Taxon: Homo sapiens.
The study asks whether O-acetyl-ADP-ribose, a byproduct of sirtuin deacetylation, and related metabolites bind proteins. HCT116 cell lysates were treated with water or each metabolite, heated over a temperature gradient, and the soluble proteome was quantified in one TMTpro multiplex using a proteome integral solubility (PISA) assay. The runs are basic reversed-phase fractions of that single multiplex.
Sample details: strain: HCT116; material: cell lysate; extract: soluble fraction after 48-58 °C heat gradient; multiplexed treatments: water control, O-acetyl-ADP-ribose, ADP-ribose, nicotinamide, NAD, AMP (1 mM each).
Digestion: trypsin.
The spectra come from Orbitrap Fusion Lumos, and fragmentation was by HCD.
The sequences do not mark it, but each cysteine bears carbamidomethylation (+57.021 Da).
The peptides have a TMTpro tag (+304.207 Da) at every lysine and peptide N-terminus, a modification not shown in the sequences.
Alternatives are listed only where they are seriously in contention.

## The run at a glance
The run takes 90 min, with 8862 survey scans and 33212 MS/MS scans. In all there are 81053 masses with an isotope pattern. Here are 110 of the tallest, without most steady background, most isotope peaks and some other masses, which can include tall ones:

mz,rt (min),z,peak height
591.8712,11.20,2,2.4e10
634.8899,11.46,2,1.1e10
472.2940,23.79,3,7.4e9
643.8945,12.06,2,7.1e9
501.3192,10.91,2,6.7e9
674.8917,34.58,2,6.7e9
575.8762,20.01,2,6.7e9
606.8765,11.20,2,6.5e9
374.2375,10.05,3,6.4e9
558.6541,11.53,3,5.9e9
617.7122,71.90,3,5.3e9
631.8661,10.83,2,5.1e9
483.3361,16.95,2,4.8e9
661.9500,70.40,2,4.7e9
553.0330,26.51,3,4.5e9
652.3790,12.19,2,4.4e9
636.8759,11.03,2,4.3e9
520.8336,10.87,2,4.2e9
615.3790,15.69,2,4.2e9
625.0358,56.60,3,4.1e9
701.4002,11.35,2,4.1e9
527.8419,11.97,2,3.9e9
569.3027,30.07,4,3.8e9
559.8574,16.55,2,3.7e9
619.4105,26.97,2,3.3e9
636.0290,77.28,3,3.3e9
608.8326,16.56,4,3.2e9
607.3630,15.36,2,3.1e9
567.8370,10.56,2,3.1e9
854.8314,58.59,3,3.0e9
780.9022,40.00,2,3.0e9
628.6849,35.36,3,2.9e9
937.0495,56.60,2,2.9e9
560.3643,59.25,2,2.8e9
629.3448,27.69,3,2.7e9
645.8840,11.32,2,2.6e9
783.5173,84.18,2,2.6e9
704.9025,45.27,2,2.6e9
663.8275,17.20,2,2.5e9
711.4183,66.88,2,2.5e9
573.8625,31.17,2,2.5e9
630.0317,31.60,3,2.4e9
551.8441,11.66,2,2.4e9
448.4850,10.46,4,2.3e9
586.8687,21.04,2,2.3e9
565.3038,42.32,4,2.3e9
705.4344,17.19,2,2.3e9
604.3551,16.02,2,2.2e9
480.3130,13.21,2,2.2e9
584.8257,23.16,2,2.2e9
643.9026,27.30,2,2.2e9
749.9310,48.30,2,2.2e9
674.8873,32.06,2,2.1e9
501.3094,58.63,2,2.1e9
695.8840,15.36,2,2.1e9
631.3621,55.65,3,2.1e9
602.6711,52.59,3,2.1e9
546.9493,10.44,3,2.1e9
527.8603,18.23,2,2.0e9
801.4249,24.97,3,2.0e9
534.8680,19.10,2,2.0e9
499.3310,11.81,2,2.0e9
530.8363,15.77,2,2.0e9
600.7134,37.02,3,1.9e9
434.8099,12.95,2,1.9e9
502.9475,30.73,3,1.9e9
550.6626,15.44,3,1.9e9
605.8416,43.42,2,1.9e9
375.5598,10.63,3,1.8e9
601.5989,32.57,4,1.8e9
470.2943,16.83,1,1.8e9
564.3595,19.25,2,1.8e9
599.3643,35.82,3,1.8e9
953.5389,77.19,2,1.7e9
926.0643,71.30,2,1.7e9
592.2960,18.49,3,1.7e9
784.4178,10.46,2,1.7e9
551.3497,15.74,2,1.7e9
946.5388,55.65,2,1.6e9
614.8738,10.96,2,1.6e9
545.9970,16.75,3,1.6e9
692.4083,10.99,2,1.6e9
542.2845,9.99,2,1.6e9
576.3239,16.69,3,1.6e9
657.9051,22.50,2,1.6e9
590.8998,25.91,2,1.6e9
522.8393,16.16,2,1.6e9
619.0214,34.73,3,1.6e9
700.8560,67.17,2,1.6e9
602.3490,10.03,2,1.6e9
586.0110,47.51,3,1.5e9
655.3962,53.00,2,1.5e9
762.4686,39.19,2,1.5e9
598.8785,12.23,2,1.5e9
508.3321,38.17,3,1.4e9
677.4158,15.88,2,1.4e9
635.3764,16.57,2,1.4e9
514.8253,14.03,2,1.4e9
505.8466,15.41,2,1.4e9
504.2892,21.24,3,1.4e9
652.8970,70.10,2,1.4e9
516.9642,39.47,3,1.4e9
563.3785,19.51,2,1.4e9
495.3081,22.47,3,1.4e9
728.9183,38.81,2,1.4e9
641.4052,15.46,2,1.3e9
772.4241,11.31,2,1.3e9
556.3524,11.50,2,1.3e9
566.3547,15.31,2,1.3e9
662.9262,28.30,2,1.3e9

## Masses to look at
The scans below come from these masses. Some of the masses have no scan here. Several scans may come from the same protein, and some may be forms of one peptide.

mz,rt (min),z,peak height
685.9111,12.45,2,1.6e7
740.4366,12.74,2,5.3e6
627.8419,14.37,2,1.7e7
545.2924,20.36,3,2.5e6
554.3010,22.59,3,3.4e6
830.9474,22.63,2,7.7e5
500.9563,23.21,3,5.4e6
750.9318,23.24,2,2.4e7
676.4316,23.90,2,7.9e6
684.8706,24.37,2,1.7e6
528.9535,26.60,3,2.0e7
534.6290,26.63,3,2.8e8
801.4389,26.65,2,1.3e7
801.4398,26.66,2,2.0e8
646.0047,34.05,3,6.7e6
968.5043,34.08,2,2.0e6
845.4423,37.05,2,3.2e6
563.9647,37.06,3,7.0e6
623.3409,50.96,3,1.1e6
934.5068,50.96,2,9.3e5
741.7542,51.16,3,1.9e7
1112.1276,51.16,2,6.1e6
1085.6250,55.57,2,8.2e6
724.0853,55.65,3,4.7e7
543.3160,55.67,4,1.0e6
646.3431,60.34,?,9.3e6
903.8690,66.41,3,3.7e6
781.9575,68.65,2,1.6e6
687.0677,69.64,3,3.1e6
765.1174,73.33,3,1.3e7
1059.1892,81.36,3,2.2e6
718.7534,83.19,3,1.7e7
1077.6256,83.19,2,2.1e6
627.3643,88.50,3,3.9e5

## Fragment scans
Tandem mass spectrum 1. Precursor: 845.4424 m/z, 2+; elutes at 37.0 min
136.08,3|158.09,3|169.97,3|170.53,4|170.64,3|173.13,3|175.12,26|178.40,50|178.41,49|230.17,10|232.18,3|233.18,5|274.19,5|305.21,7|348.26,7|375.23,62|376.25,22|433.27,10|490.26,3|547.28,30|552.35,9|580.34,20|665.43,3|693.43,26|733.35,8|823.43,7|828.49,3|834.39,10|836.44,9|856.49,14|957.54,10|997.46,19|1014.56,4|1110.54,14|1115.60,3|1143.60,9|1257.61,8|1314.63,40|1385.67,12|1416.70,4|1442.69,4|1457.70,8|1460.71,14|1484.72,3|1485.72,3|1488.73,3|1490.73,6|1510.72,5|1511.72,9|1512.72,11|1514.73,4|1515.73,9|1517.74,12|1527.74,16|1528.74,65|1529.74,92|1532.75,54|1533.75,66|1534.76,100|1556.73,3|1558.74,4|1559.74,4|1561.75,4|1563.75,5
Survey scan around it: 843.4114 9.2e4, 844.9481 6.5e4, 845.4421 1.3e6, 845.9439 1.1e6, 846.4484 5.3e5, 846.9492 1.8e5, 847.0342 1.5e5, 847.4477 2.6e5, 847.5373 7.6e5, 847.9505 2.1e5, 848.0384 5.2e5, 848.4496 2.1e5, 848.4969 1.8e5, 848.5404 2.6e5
Candidate: AGFLYTGEGDTVR (very strong, 99%)
Source protein: E3 ubiquitin-protein ligase XIAP (XIAP, P98170)
Fragment annotation: 136.08 -> Imm-Y; 158.09 -> y1-NH3; 175.12 -> y1; 274.19 -> y2; 305.21 -> cleaved tag; 348.26 -> a1; 375.23 -> y3; 376.25 -> b1; 433.27 -> b2; 490.26 -> y4; 547.28 -> y5; 552.35 -> a3; 580.34 -> b3; 665.43 -> a4; 693.43 -> b4; 733.35 -> y7; 828.49 -> a5; 834.39 -> y8; 836.44 -> precursor-H2O++; 856.49 -> b5; 957.54 -> b6; 997.46 -> y9; 1014.56 -> b7; 1110.54 -> y10; 1115.60 -> a8; 1143.60 -> b8; 1257.61 -> y11; 1314.63 -> y12; 1416.70 -> b11

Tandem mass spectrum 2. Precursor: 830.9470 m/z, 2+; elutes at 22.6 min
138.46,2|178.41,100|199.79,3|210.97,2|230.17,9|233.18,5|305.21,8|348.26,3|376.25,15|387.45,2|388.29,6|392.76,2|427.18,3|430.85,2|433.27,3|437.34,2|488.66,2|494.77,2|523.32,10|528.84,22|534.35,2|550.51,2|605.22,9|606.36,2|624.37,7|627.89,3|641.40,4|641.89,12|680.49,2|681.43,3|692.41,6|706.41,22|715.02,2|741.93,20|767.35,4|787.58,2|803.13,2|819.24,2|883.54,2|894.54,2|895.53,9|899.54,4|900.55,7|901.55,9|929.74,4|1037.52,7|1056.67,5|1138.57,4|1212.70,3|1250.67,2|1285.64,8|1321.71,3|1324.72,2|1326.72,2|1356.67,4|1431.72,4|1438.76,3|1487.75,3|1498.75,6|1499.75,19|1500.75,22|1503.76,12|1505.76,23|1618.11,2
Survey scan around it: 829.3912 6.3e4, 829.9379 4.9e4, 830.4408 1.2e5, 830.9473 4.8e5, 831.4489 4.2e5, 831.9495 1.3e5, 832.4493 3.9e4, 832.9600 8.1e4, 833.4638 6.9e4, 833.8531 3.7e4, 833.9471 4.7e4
Candidate: AFTKPEEAC (very strong, 99%)
Source protein: Trifunctional purine biosynthetic protein adenosine-3 (GART, P22102)
Fragment annotation: 305.21 -> cleaved tag; 348.26 -> a1; 376.25 -> b1; 427.18 -> internal-PEEA; 523.32 -> b2; 528.84 -> b4++; 605.22 -> y5; 606.36 -> b3-H2O; 624.37 -> b3; 641.89 -> b6++; 681.43 -> internal-FTK; 706.41 -> b7++; 741.93 -> b8++; 1037.52 -> y6; 1056.67 -> b4; 1138.57 -> y7; 1285.64 -> y8

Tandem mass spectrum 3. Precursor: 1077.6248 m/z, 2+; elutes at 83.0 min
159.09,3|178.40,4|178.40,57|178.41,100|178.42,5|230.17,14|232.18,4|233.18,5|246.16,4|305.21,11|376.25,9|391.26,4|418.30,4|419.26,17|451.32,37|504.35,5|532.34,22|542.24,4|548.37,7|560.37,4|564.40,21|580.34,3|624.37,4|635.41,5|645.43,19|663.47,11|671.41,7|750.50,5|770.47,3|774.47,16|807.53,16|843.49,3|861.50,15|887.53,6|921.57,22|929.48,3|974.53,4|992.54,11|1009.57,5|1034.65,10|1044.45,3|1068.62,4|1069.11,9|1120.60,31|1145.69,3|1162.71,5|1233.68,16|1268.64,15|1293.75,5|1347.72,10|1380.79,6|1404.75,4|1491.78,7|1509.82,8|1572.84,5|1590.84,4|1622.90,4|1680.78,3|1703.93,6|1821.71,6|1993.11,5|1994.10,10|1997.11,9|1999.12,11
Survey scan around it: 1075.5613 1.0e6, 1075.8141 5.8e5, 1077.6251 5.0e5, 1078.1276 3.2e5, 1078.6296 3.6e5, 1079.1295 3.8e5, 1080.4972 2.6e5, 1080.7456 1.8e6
Candidate: NLIESMQINGSVLK (very strong, 99%)
Source protein: Trifunctional purine biosynthetic protein adenosine-3 (GART, P22102)
Fragment annotation: 305.21 -> cleaved tag; 391.26 -> a1; 419.26 -> b1; 451.32 -> y1; 504.35 -> a2; 532.34 -> b2; 564.40 -> y2; 645.43 -> b3; 663.47 -> y3; 750.50 -> y4; 774.47 -> b4; 807.53 -> y5; 843.49 -> b5-H2O; 861.50 -> b5; 921.57 -> y6; 974.53 -> b6-H2O; 992.54 -> b6; 1034.65 -> y7; 1068.62 -> precursor-H2O++; 1069.11 -> precursor-NH3++; 1120.60 -> b7; 1145.69 -> y8-NH3; 1162.71 -> y8; 1233.68 -> b8; 1293.75 -> y9; 1347.72 -> b9; 1380.79 -> y10; 1404.75 -> b10; 1491.78 -> b11; 1509.82 -> y11; 1572.84 -> b12-H2O; 1590.84 -> b12; 1622.90 -> y12; 1703.93 -> b13

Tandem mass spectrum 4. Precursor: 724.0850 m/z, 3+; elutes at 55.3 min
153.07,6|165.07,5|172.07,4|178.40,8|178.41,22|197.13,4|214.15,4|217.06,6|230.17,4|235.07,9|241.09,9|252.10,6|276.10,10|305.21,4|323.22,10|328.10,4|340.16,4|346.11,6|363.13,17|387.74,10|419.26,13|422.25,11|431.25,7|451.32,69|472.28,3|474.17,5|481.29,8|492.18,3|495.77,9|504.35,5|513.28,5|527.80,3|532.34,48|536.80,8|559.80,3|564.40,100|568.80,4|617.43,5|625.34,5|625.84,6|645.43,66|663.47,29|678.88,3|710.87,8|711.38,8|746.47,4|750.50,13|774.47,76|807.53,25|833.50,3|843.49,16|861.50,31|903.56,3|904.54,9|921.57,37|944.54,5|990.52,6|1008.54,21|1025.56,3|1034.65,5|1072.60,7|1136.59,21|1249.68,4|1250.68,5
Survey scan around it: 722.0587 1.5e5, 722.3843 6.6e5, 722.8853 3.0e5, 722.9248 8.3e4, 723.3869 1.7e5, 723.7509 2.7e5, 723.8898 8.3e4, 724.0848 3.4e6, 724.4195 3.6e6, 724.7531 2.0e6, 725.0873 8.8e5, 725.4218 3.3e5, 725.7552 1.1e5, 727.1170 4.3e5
Compared with scan 3, this peptide measures about 16.00 Da heavier. Shared peaks include scan 3's b5, y1, y2, y3, y4, y5, y6 and y7. Moved by the same mass: that scan's b6 to 1008.54, b7 to 1136.59, b8 to 1249.68.
Candidate: NLIESM(+15.99)QINGSVLK (very strong, 99%)
Source protein: Trifunctional purine biosynthetic protein adenosine-3 (GART, P22102)
Fragment annotation: 172.07 -> internal-NG; 217.06 -> internal-SM(+15.99)-H2O; 235.07 -> internal-SM(+15.99); 276.10 -> internal-M(+15.99)Q; 305.21 -> cleaved tag; 363.13 -> internal-SM(+15.99)Q; 419.26 -> b1; 451.32 -> y1; 492.18 -> internal-ESM(+15.99)Q; 504.35 -> a2; 532.34 -> b2; 564.40 -> y2; 617.43 -> a3; 645.43 -> b3; 663.47 -> y3; 746.47 -> a4; 750.50 -> y4; 774.47 -> b4; 807.53 -> y5; 833.50 -> a5; 843.49 -> b5-H2O; 861.50 -> b5; 903.56 -> y6-H2O; 904.54 -> y6-NH3; 921.57 -> y6; 944.54 -> b6-CH4SO; 990.52 -> b6-H2O; 1008.54 -> b6; 1034.65 -> y7; 1072.60 -> b7-CH4SO; 1136.59 -> b7; 1249.68 -> b8; 1250.68 -> b8 iso1

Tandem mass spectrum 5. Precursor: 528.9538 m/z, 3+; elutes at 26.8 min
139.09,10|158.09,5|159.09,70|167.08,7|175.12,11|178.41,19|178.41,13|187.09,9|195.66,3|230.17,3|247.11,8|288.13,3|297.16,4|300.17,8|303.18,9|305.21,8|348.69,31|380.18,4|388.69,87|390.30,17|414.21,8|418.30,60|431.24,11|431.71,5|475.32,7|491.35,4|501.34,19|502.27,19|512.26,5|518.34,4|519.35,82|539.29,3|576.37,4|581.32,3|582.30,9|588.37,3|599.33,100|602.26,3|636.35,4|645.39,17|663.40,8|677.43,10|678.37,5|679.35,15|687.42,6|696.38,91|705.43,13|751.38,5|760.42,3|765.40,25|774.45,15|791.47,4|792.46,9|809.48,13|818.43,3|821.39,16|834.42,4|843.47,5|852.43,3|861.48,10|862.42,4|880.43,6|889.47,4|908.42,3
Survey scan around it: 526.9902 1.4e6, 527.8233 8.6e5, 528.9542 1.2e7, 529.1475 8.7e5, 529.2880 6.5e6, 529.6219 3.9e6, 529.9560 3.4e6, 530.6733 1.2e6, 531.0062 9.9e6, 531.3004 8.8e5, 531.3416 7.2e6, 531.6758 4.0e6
Candidate: ITWSN(-17.03)PPAQGAR (moderate, 75%)
Source protein: Aspartate aminotransferase, cytoplasmic (GOT1, P17174), if the peptide is right
Fragment annotation: 158.09 -> y1-NH3; 159.09 -> Imm-W; 175.12 -> y1; 288.13 -> internal-TW; 297.16 -> internal-PAQ; 300.17 -> y6++; 303.18 -> y3; 305.21 -> cleaved tag; 348.69 -> y7++; 388.69 -> y8-NH3++; 390.30 -> a1; 414.21 -> y4-NH3; 418.30 -> b1; 431.24 -> y4; 431.71 -> y9-H2O++; 491.35 -> a2; 501.34 -> b2-H2O; 502.27 -> y5; 519.35 -> b2; 582.30 -> y6-NH3; 599.33 -> y6; 677.43 -> a3; 679.35 -> y7-NH3; 687.42 -> b3-H2O; 696.38 -> y7; 705.43 -> b3; 774.45 -> b4-H2O; 792.46 -> b4; 861.48 -> a5; 862.42 -> y9-H2O; 880.43 -> y9; 889.47 -> b5

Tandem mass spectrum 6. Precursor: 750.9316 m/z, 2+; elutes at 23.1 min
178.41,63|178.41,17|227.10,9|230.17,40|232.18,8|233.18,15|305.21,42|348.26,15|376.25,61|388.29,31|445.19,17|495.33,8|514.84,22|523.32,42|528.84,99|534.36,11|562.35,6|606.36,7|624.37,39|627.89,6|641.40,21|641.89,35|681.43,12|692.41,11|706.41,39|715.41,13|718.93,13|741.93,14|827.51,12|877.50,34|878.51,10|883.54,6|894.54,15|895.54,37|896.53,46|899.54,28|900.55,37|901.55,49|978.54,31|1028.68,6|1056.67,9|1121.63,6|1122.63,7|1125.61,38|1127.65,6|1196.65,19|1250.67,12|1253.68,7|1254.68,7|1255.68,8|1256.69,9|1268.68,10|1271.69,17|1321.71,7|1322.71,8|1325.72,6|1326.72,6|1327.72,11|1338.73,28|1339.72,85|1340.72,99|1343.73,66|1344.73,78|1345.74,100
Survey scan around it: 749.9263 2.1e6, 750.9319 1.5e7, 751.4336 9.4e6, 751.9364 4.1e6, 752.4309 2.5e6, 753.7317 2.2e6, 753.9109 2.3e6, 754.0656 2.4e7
Relative to scan 2, the neutral mass is about 160.03 Da lighter. The peaks in common include scan 2's b1, b2, b3, b4, b4++, b6++ and b7++. Moved by the same mass: that scan's y5 to 445.19 (y4 here), y6 to 877.50 (y5 here), y7 to 978.54 (y6 here), y8 to 1125.61 (y7 here).
Candidate: AFTKPEEA (very strong, 99%)
Source protein: Trifunctional purine biosynthetic protein adenosine-3 (GART, P22102)
Fragment annotation: 305.21 -> cleaved tag; 348.26 -> a1; 376.25 -> b1; 445.19 -> y4; 495.33 -> a2; 523.32 -> b2; 528.84 -> b4++; 606.36 -> b3-H2O; 624.37 -> b3; 641.89 -> b6++; 681.43 -> internal-FTK; 706.41 -> b7++; 741.93 -> precursor-H2O++; 877.50 -> y5; 978.54 -> y6; 1028.68 -> a4; 1056.67 -> b4; 1125.61 -> y7

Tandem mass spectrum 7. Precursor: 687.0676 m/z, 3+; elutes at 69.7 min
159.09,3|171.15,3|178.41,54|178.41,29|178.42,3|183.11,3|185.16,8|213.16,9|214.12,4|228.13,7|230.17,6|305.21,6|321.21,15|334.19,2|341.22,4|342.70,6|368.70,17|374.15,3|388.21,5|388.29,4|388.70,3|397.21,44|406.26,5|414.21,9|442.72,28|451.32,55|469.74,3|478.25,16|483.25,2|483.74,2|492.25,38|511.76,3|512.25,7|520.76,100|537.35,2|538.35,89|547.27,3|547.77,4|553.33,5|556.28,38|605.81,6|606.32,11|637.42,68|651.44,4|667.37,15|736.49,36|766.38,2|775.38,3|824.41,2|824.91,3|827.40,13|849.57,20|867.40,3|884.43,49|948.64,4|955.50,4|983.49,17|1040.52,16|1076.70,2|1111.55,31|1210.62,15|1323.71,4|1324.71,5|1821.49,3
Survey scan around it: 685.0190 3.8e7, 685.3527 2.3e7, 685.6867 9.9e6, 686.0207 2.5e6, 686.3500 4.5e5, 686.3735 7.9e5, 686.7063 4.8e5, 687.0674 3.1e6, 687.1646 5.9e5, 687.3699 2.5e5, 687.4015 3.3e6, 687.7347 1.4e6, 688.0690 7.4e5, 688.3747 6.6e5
Candidate: TFNCGVGAVLVVSK (very strong, 99%)
Source protein: Trifunctional purine biosynthetic protein adenosine-3 (GART, P22102)
Fragment annotation: 185.16 -> internal-VL-CO; 213.16 -> internal-VL; 214.12 -> internal-GVG; 228.13 -> internal-VGA; 305.21 -> cleaved tag; 341.22 -> internal-GAVL; 374.15 -> internal-CGVG; 406.26 -> b1; 451.32 -> y1; 538.35 -> y2; 553.33 -> b2; 637.42 -> y3; 667.37 -> b3; 736.49 -> y4; 827.40 -> b4; 849.57 -> y5; 867.40 -> b5-NH3; 884.43 -> b5; 948.64 -> y6; 955.50 -> a6; 983.49 -> b6; 1040.52 -> b7; 1076.70 -> y8; 1111.55 -> b8; 1210.62 -> b9; 1323.71 -> b10; 1324.71 -> b10 iso1

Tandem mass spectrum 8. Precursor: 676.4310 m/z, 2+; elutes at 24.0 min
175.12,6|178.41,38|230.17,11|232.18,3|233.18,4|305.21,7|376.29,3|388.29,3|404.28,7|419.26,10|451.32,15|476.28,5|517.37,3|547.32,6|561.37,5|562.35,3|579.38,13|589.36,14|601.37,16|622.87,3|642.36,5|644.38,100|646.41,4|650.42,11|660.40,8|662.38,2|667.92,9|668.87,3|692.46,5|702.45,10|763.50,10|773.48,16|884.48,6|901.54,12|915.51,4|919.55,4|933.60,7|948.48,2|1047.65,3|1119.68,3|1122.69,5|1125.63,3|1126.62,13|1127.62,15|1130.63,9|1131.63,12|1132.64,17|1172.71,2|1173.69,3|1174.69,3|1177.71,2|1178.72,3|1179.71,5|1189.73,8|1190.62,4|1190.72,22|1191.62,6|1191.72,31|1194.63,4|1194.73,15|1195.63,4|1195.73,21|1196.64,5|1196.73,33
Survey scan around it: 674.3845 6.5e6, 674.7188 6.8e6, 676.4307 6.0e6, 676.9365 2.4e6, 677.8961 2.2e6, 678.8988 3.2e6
Candidate: NGILAQK (very strong, 99%)
Source protein: tRNA (adenine(58)-N(1))-methyltransferase, mitochondrial (TRMT61B, Q9BVS5)
Fragment annotation: 305.21 -> cleaved tag; 419.26 -> b1; 451.32 -> y1; 476.28 -> b2; 561.37 -> a3; 562.35 -> y2-NH3; 579.38 -> y2; 589.36 -> b3; 650.42 -> y3; 667.92 -> precursor-NH3++; 702.45 -> b4; 763.50 -> y4; 773.48 -> b5; 901.54 -> b6; 933.60 -> y6

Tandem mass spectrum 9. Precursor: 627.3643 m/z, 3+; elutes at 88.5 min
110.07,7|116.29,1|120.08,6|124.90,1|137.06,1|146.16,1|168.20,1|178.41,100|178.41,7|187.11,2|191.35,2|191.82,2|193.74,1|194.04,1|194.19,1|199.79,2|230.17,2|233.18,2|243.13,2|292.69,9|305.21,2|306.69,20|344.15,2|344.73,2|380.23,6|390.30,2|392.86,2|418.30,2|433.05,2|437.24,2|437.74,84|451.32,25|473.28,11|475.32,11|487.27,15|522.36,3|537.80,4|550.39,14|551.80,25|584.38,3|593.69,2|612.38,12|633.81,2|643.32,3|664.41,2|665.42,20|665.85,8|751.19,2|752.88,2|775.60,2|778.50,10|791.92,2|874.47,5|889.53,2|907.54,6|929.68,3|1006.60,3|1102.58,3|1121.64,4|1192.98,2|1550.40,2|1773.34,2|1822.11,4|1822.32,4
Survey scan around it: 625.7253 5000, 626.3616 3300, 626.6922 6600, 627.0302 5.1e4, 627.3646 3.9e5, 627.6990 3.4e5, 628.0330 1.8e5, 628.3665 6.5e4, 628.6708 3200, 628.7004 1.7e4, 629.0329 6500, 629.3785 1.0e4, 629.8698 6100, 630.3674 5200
Candidate: IGHFDVEIDVK (very strong, 99%)
Source protein: Adenosylhomocysteinase (AHCY, P23526)
Fragment annotation: 110.07 -> Imm-H; 120.08 -> Imm-F; 243.13 -> internal-EI; 305.21 -> cleaved tag; 306.69 -> b3++; 344.15 -> internal-DVE; 380.23 -> b4++; 390.30 -> a1; 418.30 -> b1; 437.74 -> b5++; 451.32 -> y1; 475.32 -> b2; 487.27 -> b6++; 550.39 -> y2; 551.80 -> b7++; 584.38 -> a3; 612.38 -> b3; 665.42 -> y3; 665.85 -> b9++; 778.50 -> y4; 874.47 -> b5; 889.53 -> y5-H2O; 907.54 -> y5; 1006.60 -> y6; 1102.58 -> b7; 1121.64 -> y7

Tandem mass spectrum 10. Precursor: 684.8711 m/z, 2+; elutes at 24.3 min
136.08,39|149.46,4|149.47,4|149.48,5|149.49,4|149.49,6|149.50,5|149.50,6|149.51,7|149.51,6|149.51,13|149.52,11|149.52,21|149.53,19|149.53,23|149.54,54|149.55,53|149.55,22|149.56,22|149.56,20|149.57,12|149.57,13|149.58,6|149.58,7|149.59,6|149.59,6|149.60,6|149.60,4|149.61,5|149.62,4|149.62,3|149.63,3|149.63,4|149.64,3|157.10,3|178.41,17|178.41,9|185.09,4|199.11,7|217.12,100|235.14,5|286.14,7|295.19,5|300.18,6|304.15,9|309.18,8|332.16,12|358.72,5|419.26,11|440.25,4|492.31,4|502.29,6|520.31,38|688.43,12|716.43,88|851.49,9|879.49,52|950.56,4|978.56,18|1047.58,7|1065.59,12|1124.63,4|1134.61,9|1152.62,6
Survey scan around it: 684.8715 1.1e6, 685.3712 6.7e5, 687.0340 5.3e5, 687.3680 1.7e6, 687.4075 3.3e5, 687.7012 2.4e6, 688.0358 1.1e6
Candidate: NTPVYVSSPT (very strong, 99%)
Source protein: Aspartate aminotransferase, cytoplasmic (GOT1, P17174)
Fragment annotation: 136.08 -> Imm-Y; 157.10 -> internal-SP-CO; 185.09 -> internal-SP; 199.11 -> y2-H2O; 217.12 -> y2; 286.14 -> y3-H2O; 304.15 -> y3; 419.26 -> b1; 492.31 -> a2; 502.29 -> b2-H2O; 520.31 -> b2; 688.43 -> a4; 716.43 -> b4; 851.49 -> a5; 879.49 -> b5; 950.56 -> a6; 978.56 -> b6; 1047.58 -> b7-H2O; 1065.59 -> b7; 1124.63 -> a8; 1134.61 -> b8-H2O; 1152.62 -> b8

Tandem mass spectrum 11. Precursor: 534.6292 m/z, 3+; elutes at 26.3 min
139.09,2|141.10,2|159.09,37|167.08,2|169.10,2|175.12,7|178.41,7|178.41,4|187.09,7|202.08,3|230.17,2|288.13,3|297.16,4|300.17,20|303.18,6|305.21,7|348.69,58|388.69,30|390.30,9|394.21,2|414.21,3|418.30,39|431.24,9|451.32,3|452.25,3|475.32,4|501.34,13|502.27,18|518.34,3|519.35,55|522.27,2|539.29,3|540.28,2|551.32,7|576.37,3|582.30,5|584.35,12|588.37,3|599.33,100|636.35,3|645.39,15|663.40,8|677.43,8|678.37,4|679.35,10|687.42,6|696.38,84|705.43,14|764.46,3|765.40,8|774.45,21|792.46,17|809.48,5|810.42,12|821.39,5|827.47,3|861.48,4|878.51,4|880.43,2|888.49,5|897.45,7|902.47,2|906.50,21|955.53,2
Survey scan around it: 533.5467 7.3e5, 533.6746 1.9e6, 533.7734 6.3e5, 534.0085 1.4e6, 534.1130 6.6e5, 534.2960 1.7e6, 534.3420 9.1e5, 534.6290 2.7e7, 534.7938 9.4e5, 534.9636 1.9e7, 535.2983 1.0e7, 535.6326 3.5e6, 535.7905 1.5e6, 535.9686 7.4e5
Candidate: ITWSNPPAQGAR (very strong, 99%)
Source protein: Aspartate aminotransferase, cytoplasmic (GOT1, P17174)
Fragment annotation: 141.10 -> internal-PA-CO; 159.09 -> Imm-W; 169.10 -> internal-PA; 175.12 -> y1; 202.08 -> internal-SN; 288.13 -> internal-TW; 297.16 -> internal-PAQ; 300.17 -> y6++; 303.18 -> y3; 305.21 -> cleaved tag; 348.69 -> y7++; 390.30 -> a1; 394.21 -> internal-PPAQ; 414.21 -> y4-NH3; 418.30 -> b1; 431.24 -> y4; 501.34 -> b2-H2O; 502.27 -> y5; 519.35 -> b2; 522.27 -> internal-PPAQGA; 582.30 -> y6-NH3; 599.33 -> y6; 677.43 -> a3; 679.35 -> y7-NH3; 687.42 -> b3-H2O; 696.38 -> y7; 705.43 -> b3; 764.46 -> a4; 774.45 -> b4-H2O; 792.46 -> b4; 810.42 -> y8; 878.51 -> a5; 880.43 -> y9-NH3; 888.49 -> b5-H2O; 897.45 -> y9; 906.50 -> b5

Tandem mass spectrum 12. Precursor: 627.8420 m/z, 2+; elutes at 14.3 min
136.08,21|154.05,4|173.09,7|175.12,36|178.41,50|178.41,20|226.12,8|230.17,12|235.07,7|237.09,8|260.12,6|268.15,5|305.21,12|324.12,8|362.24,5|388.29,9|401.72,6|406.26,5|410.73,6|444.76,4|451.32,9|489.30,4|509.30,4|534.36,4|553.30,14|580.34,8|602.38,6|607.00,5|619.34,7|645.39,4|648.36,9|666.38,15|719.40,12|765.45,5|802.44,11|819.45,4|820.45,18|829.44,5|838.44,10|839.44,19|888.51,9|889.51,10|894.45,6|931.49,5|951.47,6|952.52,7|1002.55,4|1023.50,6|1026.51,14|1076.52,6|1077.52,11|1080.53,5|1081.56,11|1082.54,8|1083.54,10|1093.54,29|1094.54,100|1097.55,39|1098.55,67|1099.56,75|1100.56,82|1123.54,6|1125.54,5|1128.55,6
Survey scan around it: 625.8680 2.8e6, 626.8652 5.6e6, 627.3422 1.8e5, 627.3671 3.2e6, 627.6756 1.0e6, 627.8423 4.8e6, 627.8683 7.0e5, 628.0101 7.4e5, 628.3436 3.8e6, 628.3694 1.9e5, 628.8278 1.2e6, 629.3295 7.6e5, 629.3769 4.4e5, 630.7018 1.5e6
Candidate: GFASGNLER (weak, 55%)
Source protein: Aspartate aminotransferase, cytoplasmic (GOT1, P17174), if the peptide is right
Fragment annotation: 175.12 -> y1; 305.21 -> cleaved tag; 362.24 -> b1; 509.30 -> b2; 580.34 -> b3; 838.44 -> b6

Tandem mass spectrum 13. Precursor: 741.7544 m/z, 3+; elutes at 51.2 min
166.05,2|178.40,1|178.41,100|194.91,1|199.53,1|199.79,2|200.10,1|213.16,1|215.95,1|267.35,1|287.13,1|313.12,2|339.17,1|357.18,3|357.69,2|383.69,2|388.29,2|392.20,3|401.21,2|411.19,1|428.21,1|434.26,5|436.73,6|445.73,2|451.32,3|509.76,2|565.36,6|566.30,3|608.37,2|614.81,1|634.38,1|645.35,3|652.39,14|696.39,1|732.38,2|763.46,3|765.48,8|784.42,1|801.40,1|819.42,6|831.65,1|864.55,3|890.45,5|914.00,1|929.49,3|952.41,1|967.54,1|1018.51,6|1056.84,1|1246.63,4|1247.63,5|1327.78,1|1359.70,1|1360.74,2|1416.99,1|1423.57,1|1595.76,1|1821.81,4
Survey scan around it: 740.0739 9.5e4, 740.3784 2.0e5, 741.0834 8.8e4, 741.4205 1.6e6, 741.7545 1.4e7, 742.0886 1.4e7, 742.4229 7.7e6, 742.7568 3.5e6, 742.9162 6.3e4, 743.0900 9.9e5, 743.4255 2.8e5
Candidate: EPNSSAQIDIVISNK (very strong, 99%)
Source protein: Trifunctional purine biosynthetic protein adenosine-3 (GART, P22102)
Fragment annotation: 287.13 -> internal-SAQ; 357.18 -> internal-QID; 428.21 -> internal-AQID; 434.26 -> b1; 451.32 -> y1; 565.36 -> y2; 634.38 -> y3-H2O; 645.35 -> b3; 652.39 -> y3; 732.38 -> b4; 765.48 -> y4; 801.40 -> b5-H2O; 819.42 -> b5; 864.55 -> y5; 890.45 -> b6; 1018.51 -> b7; 1246.63 -> b9; 1247.63 -> b9 iso1; 1359.70 -> b10

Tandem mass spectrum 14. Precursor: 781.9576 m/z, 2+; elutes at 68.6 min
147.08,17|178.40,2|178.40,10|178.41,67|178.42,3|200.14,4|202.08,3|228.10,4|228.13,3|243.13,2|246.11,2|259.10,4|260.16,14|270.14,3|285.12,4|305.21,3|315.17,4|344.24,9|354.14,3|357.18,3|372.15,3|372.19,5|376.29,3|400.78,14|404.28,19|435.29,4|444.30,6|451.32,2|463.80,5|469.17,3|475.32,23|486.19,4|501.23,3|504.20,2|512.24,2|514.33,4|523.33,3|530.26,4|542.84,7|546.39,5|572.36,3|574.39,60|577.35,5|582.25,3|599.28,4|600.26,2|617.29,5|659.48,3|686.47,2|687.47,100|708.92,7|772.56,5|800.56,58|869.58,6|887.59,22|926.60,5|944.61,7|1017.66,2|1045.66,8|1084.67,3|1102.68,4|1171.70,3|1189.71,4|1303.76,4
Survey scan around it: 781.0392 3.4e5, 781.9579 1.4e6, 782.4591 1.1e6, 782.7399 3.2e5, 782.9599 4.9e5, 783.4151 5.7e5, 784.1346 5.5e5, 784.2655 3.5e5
Candidate: VAVLISGTGSNLQ (very strong, 99%)
Source protein: Trifunctional purine biosynthetic protein adenosine-3 (GART, P22102)
Fragment annotation: 147.08 -> y1; 200.14 -> internal-NL-CO; 202.08 -> internal-SN; 228.10 -> internal-SGT-H2O; 228.13 -> internal-NL; 243.13 -> y2-NH3; 246.11 -> internal-SGT; 259.10 -> internal-GSN; 260.16 -> y2; 305.21 -> cleaved tag; 315.17 -> internal-SNL; 357.18 -> y3-NH3; 372.19 -> internal-GSNL; 376.29 -> a1; 404.28 -> b1; 475.32 -> b2; 501.23 -> y5-NH3; 546.39 -> a3; 574.39 -> b3; 659.48 -> a4; 687.47 -> b4; 772.56 -> a5; 800.56 -> b5; 869.58 -> b6-H2O; 887.59 -> b6; 926.60 -> b7-H2O; 944.61 -> b7; 1017.66 -> a8; 1045.66 -> b8; 1084.67 -> b9-H2O; 1102.68 -> b9; 1171.70 -> b10-H2O; 1189.71 -> b10; 1303.76 -> b11

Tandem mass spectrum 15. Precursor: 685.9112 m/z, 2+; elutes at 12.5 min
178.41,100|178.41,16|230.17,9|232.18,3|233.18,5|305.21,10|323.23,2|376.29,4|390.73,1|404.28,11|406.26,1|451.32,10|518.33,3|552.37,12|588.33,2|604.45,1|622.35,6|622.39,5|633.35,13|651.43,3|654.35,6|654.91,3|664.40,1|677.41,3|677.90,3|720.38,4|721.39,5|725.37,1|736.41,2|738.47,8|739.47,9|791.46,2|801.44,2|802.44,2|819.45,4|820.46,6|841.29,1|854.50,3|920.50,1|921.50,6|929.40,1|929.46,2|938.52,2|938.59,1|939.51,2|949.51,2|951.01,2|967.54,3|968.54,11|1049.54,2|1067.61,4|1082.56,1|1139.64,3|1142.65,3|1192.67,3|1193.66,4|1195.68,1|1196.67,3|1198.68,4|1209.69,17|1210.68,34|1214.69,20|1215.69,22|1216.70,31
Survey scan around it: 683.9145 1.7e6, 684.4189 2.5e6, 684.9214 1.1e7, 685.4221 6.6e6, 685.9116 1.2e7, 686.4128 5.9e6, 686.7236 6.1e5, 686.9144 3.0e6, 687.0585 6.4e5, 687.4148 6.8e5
Candidate: VNDSVTK (very strong, 99%)
Source protein: Adenosylhomocysteinase (AHCY, P23526) (or a close relative)
Fragment annotation: 305.21 -> cleaved tag; 376.29 -> a1; 404.28 -> b1; 451.32 -> y1; 518.33 -> b2; 552.37 -> y2; 633.35 -> b3; 651.43 -> y3; 720.38 -> b4; 738.47 -> y4; 791.46 -> a5; 801.44 -> b5-H2O; 819.45 -> b5; 920.50 -> b6; 967.54 -> y6

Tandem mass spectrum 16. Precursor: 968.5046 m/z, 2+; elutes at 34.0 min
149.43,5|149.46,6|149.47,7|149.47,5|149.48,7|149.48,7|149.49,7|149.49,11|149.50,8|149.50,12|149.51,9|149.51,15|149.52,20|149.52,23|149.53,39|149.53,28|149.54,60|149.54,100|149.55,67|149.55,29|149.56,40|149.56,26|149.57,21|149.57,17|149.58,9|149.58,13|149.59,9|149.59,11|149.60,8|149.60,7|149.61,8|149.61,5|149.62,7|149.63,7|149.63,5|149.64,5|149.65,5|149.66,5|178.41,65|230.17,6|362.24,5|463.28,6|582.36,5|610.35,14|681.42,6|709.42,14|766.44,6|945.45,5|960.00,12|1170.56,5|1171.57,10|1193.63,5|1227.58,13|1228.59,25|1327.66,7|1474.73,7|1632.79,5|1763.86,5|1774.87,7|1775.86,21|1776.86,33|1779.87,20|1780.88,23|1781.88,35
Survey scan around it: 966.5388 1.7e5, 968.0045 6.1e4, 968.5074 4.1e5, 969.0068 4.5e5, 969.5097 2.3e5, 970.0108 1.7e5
Candidate: GTFVGPQGGSPWAQSR (strong, 90%)
Source protein: Protein FAM83G (FAM83G, A6ND36)
Fragment annotation: 362.24 -> b1; 463.28 -> b2; 582.36 -> a3; 610.35 -> b3; 681.42 -> a4; 709.42 -> b4; 766.44 -> b5; 945.45 -> y9; 960.00 -> precursor-NH3++; 1170.56 -> y11; 1227.58 -> y12

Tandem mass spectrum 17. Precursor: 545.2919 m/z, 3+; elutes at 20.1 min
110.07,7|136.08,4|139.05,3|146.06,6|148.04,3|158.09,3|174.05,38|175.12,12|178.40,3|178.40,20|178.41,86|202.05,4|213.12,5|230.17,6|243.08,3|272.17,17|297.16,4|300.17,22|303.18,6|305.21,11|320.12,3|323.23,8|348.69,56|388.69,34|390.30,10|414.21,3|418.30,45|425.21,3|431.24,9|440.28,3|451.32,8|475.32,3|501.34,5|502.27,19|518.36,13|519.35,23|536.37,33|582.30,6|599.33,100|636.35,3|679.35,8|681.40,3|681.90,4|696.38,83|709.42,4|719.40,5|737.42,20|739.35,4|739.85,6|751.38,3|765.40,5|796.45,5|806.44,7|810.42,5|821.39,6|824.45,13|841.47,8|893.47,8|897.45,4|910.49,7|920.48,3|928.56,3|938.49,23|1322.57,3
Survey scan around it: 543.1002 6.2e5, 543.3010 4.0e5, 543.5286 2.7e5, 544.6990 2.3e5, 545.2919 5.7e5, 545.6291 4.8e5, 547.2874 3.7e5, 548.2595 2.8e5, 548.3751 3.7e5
Compared with scan 11, the neutral mass is about 31.99 Da heavier. Recurring here: scan 11's y4, y5, y6, y6++, y7, y7++, y8 and y9. Shifted by that mass: that scan's b3 to 737.42, b4 to 824.45, b5 to 938.49.
Candidate: ITW(+31.99)SNPPAQGAR (strong, 90%)
Source protein: Aspartate aminotransferase, cytoplasmic (GOT1, P17174)
Fragment annotation: 158.09 -> y1-NH3; 175.12 -> y1; 297.16 -> internal-PAQ; 300.17 -> y6++; 303.18 -> y3; 305.21 -> cleaved tag; 320.12 -> internal-TW(+31.99); 348.69 -> y7++; 390.30 -> a1; 414.21 -> y4-NH3; 418.30 -> b1; 425.21 -> internal-PAQGA; 431.24 -> y4; 501.34 -> b2-H2O; 502.27 -> y5; 519.35 -> b2; 582.30 -> y6-NH3; 599.33 -> y6; 679.35 -> y7-NH3; 696.38 -> y7; 709.42 -> a3; 719.40 -> b3-H2O; 737.42 -> b3; 796.45 -> a4; 806.44 -> b4-H2O; 810.42 -> y8; 824.45 -> b4; 897.45 -> y9; 910.49 -> a5; 920.48 -> b5-H2O; 938.49 -> b5

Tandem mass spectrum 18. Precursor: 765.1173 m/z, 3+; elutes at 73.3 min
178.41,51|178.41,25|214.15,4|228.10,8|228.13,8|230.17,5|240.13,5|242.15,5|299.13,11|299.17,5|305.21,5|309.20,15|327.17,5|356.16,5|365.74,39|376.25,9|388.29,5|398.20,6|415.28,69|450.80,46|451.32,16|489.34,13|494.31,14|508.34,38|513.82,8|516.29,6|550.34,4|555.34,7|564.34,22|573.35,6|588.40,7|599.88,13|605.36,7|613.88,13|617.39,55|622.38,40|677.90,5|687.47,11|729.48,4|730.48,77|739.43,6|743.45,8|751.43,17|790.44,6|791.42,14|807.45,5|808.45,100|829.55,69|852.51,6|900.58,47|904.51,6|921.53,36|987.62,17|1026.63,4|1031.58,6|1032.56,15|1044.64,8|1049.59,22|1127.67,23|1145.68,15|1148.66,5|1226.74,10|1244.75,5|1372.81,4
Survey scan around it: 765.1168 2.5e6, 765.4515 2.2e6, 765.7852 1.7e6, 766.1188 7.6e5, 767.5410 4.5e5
Candidate: ALQLVASGTVQLGENGK (very strong, 99%)
Source protein: Trifunctional purine biosynthetic protein adenosine-3 (GART, P22102)
Fragment annotation: 214.15 -> internal-LQ-CO; 228.13 -> internal-VQ; 242.15 -> internal-LQ; 299.17 -> internal-QLG; 305.21 -> cleaved tag; 376.25 -> b1; 451.32 -> y1; 489.34 -> b2; 508.34 -> y2; 516.29 -> y7-H2O++; 605.36 -> y3-NH3; 617.39 -> b3; 622.38 -> y3; 730.48 -> b4; 751.43 -> y4; 790.44 -> y5-H2O; 791.42 -> y5-NH3; 808.45 -> y5; 829.55 -> b5; 900.58 -> b6; 904.51 -> y6-NH3; 921.53 -> y6; 987.62 -> b7; 1026.63 -> b8-H2O; 1031.58 -> y7-H2O; 1032.56 -> y7-NH3; 1044.64 -> b8; 1049.59 -> y7; 1127.67 -> b9-H2O; 1145.68 -> b9; 1148.66 -> y8; 1226.74 -> b10-H2O; 1244.75 -> b10; 1372.81 -> b11

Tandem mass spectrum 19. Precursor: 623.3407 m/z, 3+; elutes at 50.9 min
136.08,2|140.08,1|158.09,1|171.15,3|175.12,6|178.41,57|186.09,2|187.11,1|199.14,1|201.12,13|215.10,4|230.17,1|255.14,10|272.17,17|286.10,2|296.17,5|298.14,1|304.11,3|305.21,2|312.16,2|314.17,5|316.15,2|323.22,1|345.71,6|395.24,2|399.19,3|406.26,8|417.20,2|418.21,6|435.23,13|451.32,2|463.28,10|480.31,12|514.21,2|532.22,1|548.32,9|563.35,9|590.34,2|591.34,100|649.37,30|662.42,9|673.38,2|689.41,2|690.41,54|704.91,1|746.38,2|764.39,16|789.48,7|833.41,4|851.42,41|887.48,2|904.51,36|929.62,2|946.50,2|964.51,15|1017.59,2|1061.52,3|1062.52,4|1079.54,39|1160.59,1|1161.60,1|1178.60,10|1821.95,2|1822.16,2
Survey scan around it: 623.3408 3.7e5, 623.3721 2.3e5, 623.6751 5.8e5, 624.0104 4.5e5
Candidate: TGQVVDISDTIYPR (very strong, 99%)
Source protein: E3 ubiquitin-protein ligase XIAP (XIAP, P98170)
Fragment annotation: 136.08 -> Imm-Y; 158.09 -> y1-NH3; 171.15 -> internal-VV-CO; 175.12 -> y1; 186.09 -> internal-GQ; 187.11 -> internal-VD-CO; 199.14 -> internal-VV; 201.12 -> internal-IS; 215.10 -> internal-VD; 255.14 -> y2-NH3; 272.17 -> y2; 286.10 -> internal-SDT-H2O; 298.14 -> internal-DIS-H2O; 304.11 -> internal-SDT; 305.21 -> cleaved tag; 314.17 -> internal-VVD; 316.15 -> internal-DIS; 406.26 -> b1; 417.20 -> internal-ISDT; 418.21 -> y3-NH3; 435.23 -> y3; 463.28 -> b2; 548.32 -> y4; 563.35 -> a3; 591.34 -> b3; 649.37 -> y5; 662.42 -> a4; 673.38 -> b4-NH3; 690.41 -> b4; 746.38 -> y6-H2O; 764.39 -> y6; 789.48 -> b5; 833.41 -> y7-H2O; 851.42 -> y7; 887.48 -> b6-NH3; 904.51 -> b6; 946.50 -> y8-H2O; 964.51 -> y8; 1017.59 -> b7; 1061.52 -> y9-H2O; 1079.54 -> y9; 1160.59 -> y10-H2O; 1161.60 -> y10-H2O iso1; 1178.60 -> y10

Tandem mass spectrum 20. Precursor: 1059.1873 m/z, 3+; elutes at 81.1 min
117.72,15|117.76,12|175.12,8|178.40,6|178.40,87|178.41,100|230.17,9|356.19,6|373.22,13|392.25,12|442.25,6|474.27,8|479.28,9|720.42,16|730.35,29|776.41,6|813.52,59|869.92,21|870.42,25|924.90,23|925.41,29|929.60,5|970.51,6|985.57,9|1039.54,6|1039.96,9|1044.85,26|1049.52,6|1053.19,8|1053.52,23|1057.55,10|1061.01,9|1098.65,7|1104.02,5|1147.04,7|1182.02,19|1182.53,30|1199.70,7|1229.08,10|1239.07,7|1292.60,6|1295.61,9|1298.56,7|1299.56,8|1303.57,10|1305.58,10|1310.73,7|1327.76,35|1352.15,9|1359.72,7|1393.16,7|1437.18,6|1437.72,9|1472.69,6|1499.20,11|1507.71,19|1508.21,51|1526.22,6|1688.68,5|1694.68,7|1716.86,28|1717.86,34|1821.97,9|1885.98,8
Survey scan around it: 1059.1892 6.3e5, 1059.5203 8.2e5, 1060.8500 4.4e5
Candidate: SSLQYSSPAPDGCGDQTLGDLLLTPTR and a sodium ion in place of a proton (+21.982 Da), position not fixed by the fragments (strong, 90%)
Source protein: Trifunctional purine biosynthetic protein adenosine-3 (GART, P22102)
Fragment annotation: 175.12 -> y1; 356.19 -> y3-NH3; 373.22 -> y3; 392.25 -> b1; 474.27 -> y4; 479.28 -> b2; 720.42 -> b4; 813.52 -> y7; 970.51 -> b6; 985.57 -> y9; 1039.54 -> b7-H2O; 1053.19 -> precursor-H2O+++; 1053.52 -> precursor-NH3+++; 1057.55 -> b7; 1098.65 -> y10; 1147.04 -> y22++; 1199.70 -> y11; 1292.60 -> y24++; 1310.73 -> y12-NH3; 1327.76 -> y12; 1716.86 -> y16; 1717.86 -> y16 iso1

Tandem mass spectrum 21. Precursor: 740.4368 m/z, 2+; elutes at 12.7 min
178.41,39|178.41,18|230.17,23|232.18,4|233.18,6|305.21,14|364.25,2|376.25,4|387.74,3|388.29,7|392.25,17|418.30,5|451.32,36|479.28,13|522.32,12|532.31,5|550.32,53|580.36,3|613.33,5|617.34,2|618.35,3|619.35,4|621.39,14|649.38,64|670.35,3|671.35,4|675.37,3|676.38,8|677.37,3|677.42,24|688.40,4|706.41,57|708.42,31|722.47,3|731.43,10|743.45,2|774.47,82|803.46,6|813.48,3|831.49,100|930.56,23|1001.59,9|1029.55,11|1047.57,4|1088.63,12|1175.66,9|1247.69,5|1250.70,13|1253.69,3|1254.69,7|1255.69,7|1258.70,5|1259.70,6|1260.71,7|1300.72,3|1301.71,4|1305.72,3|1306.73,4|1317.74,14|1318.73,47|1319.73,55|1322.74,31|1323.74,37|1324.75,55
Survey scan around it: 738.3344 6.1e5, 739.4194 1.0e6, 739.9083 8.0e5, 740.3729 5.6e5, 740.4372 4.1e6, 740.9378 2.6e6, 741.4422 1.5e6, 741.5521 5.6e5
Candidate: SSAVGPPEK (very strong, 99%)
Source protein: Claspin (CLSPN, Q9HAW4)
Fragment annotation: 305.21 -> cleaved tag; 364.25 -> a1; 387.74 -> y4++; 392.25 -> b1; 451.32 -> y1; 479.28 -> b2; 522.32 -> a3; 532.31 -> b3-H2O; 550.32 -> b3; 580.36 -> y2; 621.39 -> a4; 649.38 -> b4; 677.42 -> y3; 688.40 -> b5-H2O; 706.41 -> b5; 731.43 -> precursor-H2O++; 774.47 -> y4; 803.46 -> b6; 813.48 -> y5-H2O; 831.49 -> y5; 930.56 -> y6; 1001.59 -> y7; 1029.55 -> b8; 1088.63 -> y8

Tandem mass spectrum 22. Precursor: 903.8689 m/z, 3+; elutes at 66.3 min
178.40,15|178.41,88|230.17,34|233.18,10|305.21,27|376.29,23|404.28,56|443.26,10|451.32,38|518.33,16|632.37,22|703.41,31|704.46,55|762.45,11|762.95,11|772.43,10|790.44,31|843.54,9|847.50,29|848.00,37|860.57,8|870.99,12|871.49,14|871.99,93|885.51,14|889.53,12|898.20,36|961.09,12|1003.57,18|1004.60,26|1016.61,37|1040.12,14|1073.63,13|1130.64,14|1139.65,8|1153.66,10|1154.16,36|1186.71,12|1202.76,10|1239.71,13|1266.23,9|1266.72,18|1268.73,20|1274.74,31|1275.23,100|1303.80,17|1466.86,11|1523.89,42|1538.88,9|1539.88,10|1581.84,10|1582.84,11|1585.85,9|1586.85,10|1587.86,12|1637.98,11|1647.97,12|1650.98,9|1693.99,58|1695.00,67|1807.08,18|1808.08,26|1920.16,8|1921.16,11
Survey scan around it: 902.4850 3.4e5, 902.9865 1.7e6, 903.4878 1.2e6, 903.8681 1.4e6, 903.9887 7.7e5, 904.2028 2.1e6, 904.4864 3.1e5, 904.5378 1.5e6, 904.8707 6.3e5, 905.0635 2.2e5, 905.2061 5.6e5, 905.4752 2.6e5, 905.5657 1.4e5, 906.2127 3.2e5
Candidate: VNNASLIGLGYTQTLRPGVK (very strong, 99%)
Source protein: Non-selective voltage-gated ion channel VDAC3 (VDAC3, Q9Y277)
Fragment annotation: 305.21 -> cleaved tag; 376.29 -> a1; 404.28 -> b1; 451.32 -> y1; 518.33 -> b2; 632.37 -> b3; 703.41 -> b4; 704.46 -> y4; 762.45 -> y11++; 762.95 -> y11++ iso1; 772.43 -> b5-H2O; 790.44 -> b5; 843.54 -> y5-NH3; 847.50 -> y13++; 848.00 -> y13++ iso1; 860.57 -> y5; 885.51 -> b6-H2O; 898.20 -> precursor-NH3+++; 1003.57 -> b16++; 1016.61 -> b7; 1073.63 -> b8; 1153.66 -> y19++; 1186.71 -> b9; 1202.76 -> y8; 1303.80 -> y9; 1466.86 -> y10; 1523.89 -> y11; 1693.99 -> y13; 1695.00 -> y13 iso1; 1807.08 -> y14; 1808.08 -> y14 iso1; 1920.16 -> y15; 1921.16 -> y15 iso1

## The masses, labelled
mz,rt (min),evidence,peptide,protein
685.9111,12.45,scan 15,VNDSVTK,AHCY (or a close relative)
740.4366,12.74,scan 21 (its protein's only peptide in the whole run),SSAVGPPEK,CLSPN (rests on one peptide)
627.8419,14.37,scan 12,GFASGNLER (uncertain),"GOT1, if the peptide is right"
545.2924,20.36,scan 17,ITW(+31.99)SNPPAQGAR,GOT1
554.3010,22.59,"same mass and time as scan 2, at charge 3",AFTKPEEAC,GART
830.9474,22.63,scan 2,AFTKPEEAC,GART
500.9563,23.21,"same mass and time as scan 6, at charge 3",AFTKPEEA,GART
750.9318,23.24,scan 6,AFTKPEEA,GART
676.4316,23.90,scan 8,NGILAQK,TRMT61B
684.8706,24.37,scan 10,NTPVYVSSPT,GOT1
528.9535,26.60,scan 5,ITWSN(-17.03)PPAQGAR (uncertain),"GOT1, if the peptide is right"
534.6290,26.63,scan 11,ITWSNPPAQGAR,GOT1
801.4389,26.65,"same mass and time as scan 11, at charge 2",ITWSNPPAQGAR,GOT1
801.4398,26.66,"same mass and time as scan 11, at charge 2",ITWSNPPAQGAR,GOT1
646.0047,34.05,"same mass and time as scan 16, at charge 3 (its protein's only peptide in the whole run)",GTFVGPQGGSPWAQSR,FAM83G (rests on one peptide)
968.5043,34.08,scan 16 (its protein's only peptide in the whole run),GTFVGPQGGSPWAQSR,FAM83G (rests on one peptide)
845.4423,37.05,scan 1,AGFLYTGEGDTVR,XIAP
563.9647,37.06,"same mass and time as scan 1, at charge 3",AGFLYTGEGDTVR,XIAP
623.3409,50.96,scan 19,TGQVVDISDTIYPR,XIAP
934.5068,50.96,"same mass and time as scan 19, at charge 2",TGQVVDISDTIYPR,XIAP
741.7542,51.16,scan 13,EPNSSAQIDIVISNK,GART
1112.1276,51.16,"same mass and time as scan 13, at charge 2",EPNSSAQIDIVISNK,GART
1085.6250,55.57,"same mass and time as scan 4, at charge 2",NLIESM(+15.99)QINGSVLK,GART
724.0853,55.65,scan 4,NLIESM(+15.99)QINGSVLK,GART
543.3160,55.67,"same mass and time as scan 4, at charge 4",NLIESM(+15.99)QINGSVLK,GART
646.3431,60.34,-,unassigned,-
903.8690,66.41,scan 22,VNNASLIGLGYTQTLRPGVK,VDAC3
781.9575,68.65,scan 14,VAVLISGTGSNLQ,GART
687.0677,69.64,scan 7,TFNCGVGAVLVVSK,GART
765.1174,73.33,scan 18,ALQLVASGTVQLGENGK,GART
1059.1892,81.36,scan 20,SSLQYSSPAPDGCGDQTLGDLLLTPTR with a sodium ion in place of a proton (+21.982 Da) (unlocalised),GART
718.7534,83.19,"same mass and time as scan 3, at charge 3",NLIESMQINGSVLK,GART
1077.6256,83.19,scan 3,NLIESMQINGSVLK,GART
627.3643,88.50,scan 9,IGHFDVEIDVK,AHCY

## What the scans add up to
- Scans 1 and 19: 2 peptides of E3 ubiquitin-protein ligase XIAP (XIAP, P98170). These scans cover residues 50-62 and 143-156 of its 497 residues.
- Scans 2, 3, 4, 6, 7, 13, 14, 18 and 20: 8 peptides of Trifunctional purine biosynthetic protein adenosine-3 (GART, P22102). These scans cover residues 126-134, 634-660, 730-743, 780-793, 810-822, 830-844 and 987-1003 of its 1010 residues.
- Scans 9 and 15: 2 peptides of Adenosylhomocysteinase (AHCY, P23526). These scans cover residues 180-186 and 299-309 of its 432 residues. 1 of the peptides could also come from a close relative.
- Scans 10, 11 and 17: 2 peptides of Aspartate aminotransferase, cytoplasmic (GOT1, P17174). These scans cover residues 131-140 and 294-305 of its 413 residues. Scans 5 and 12 may belong here too.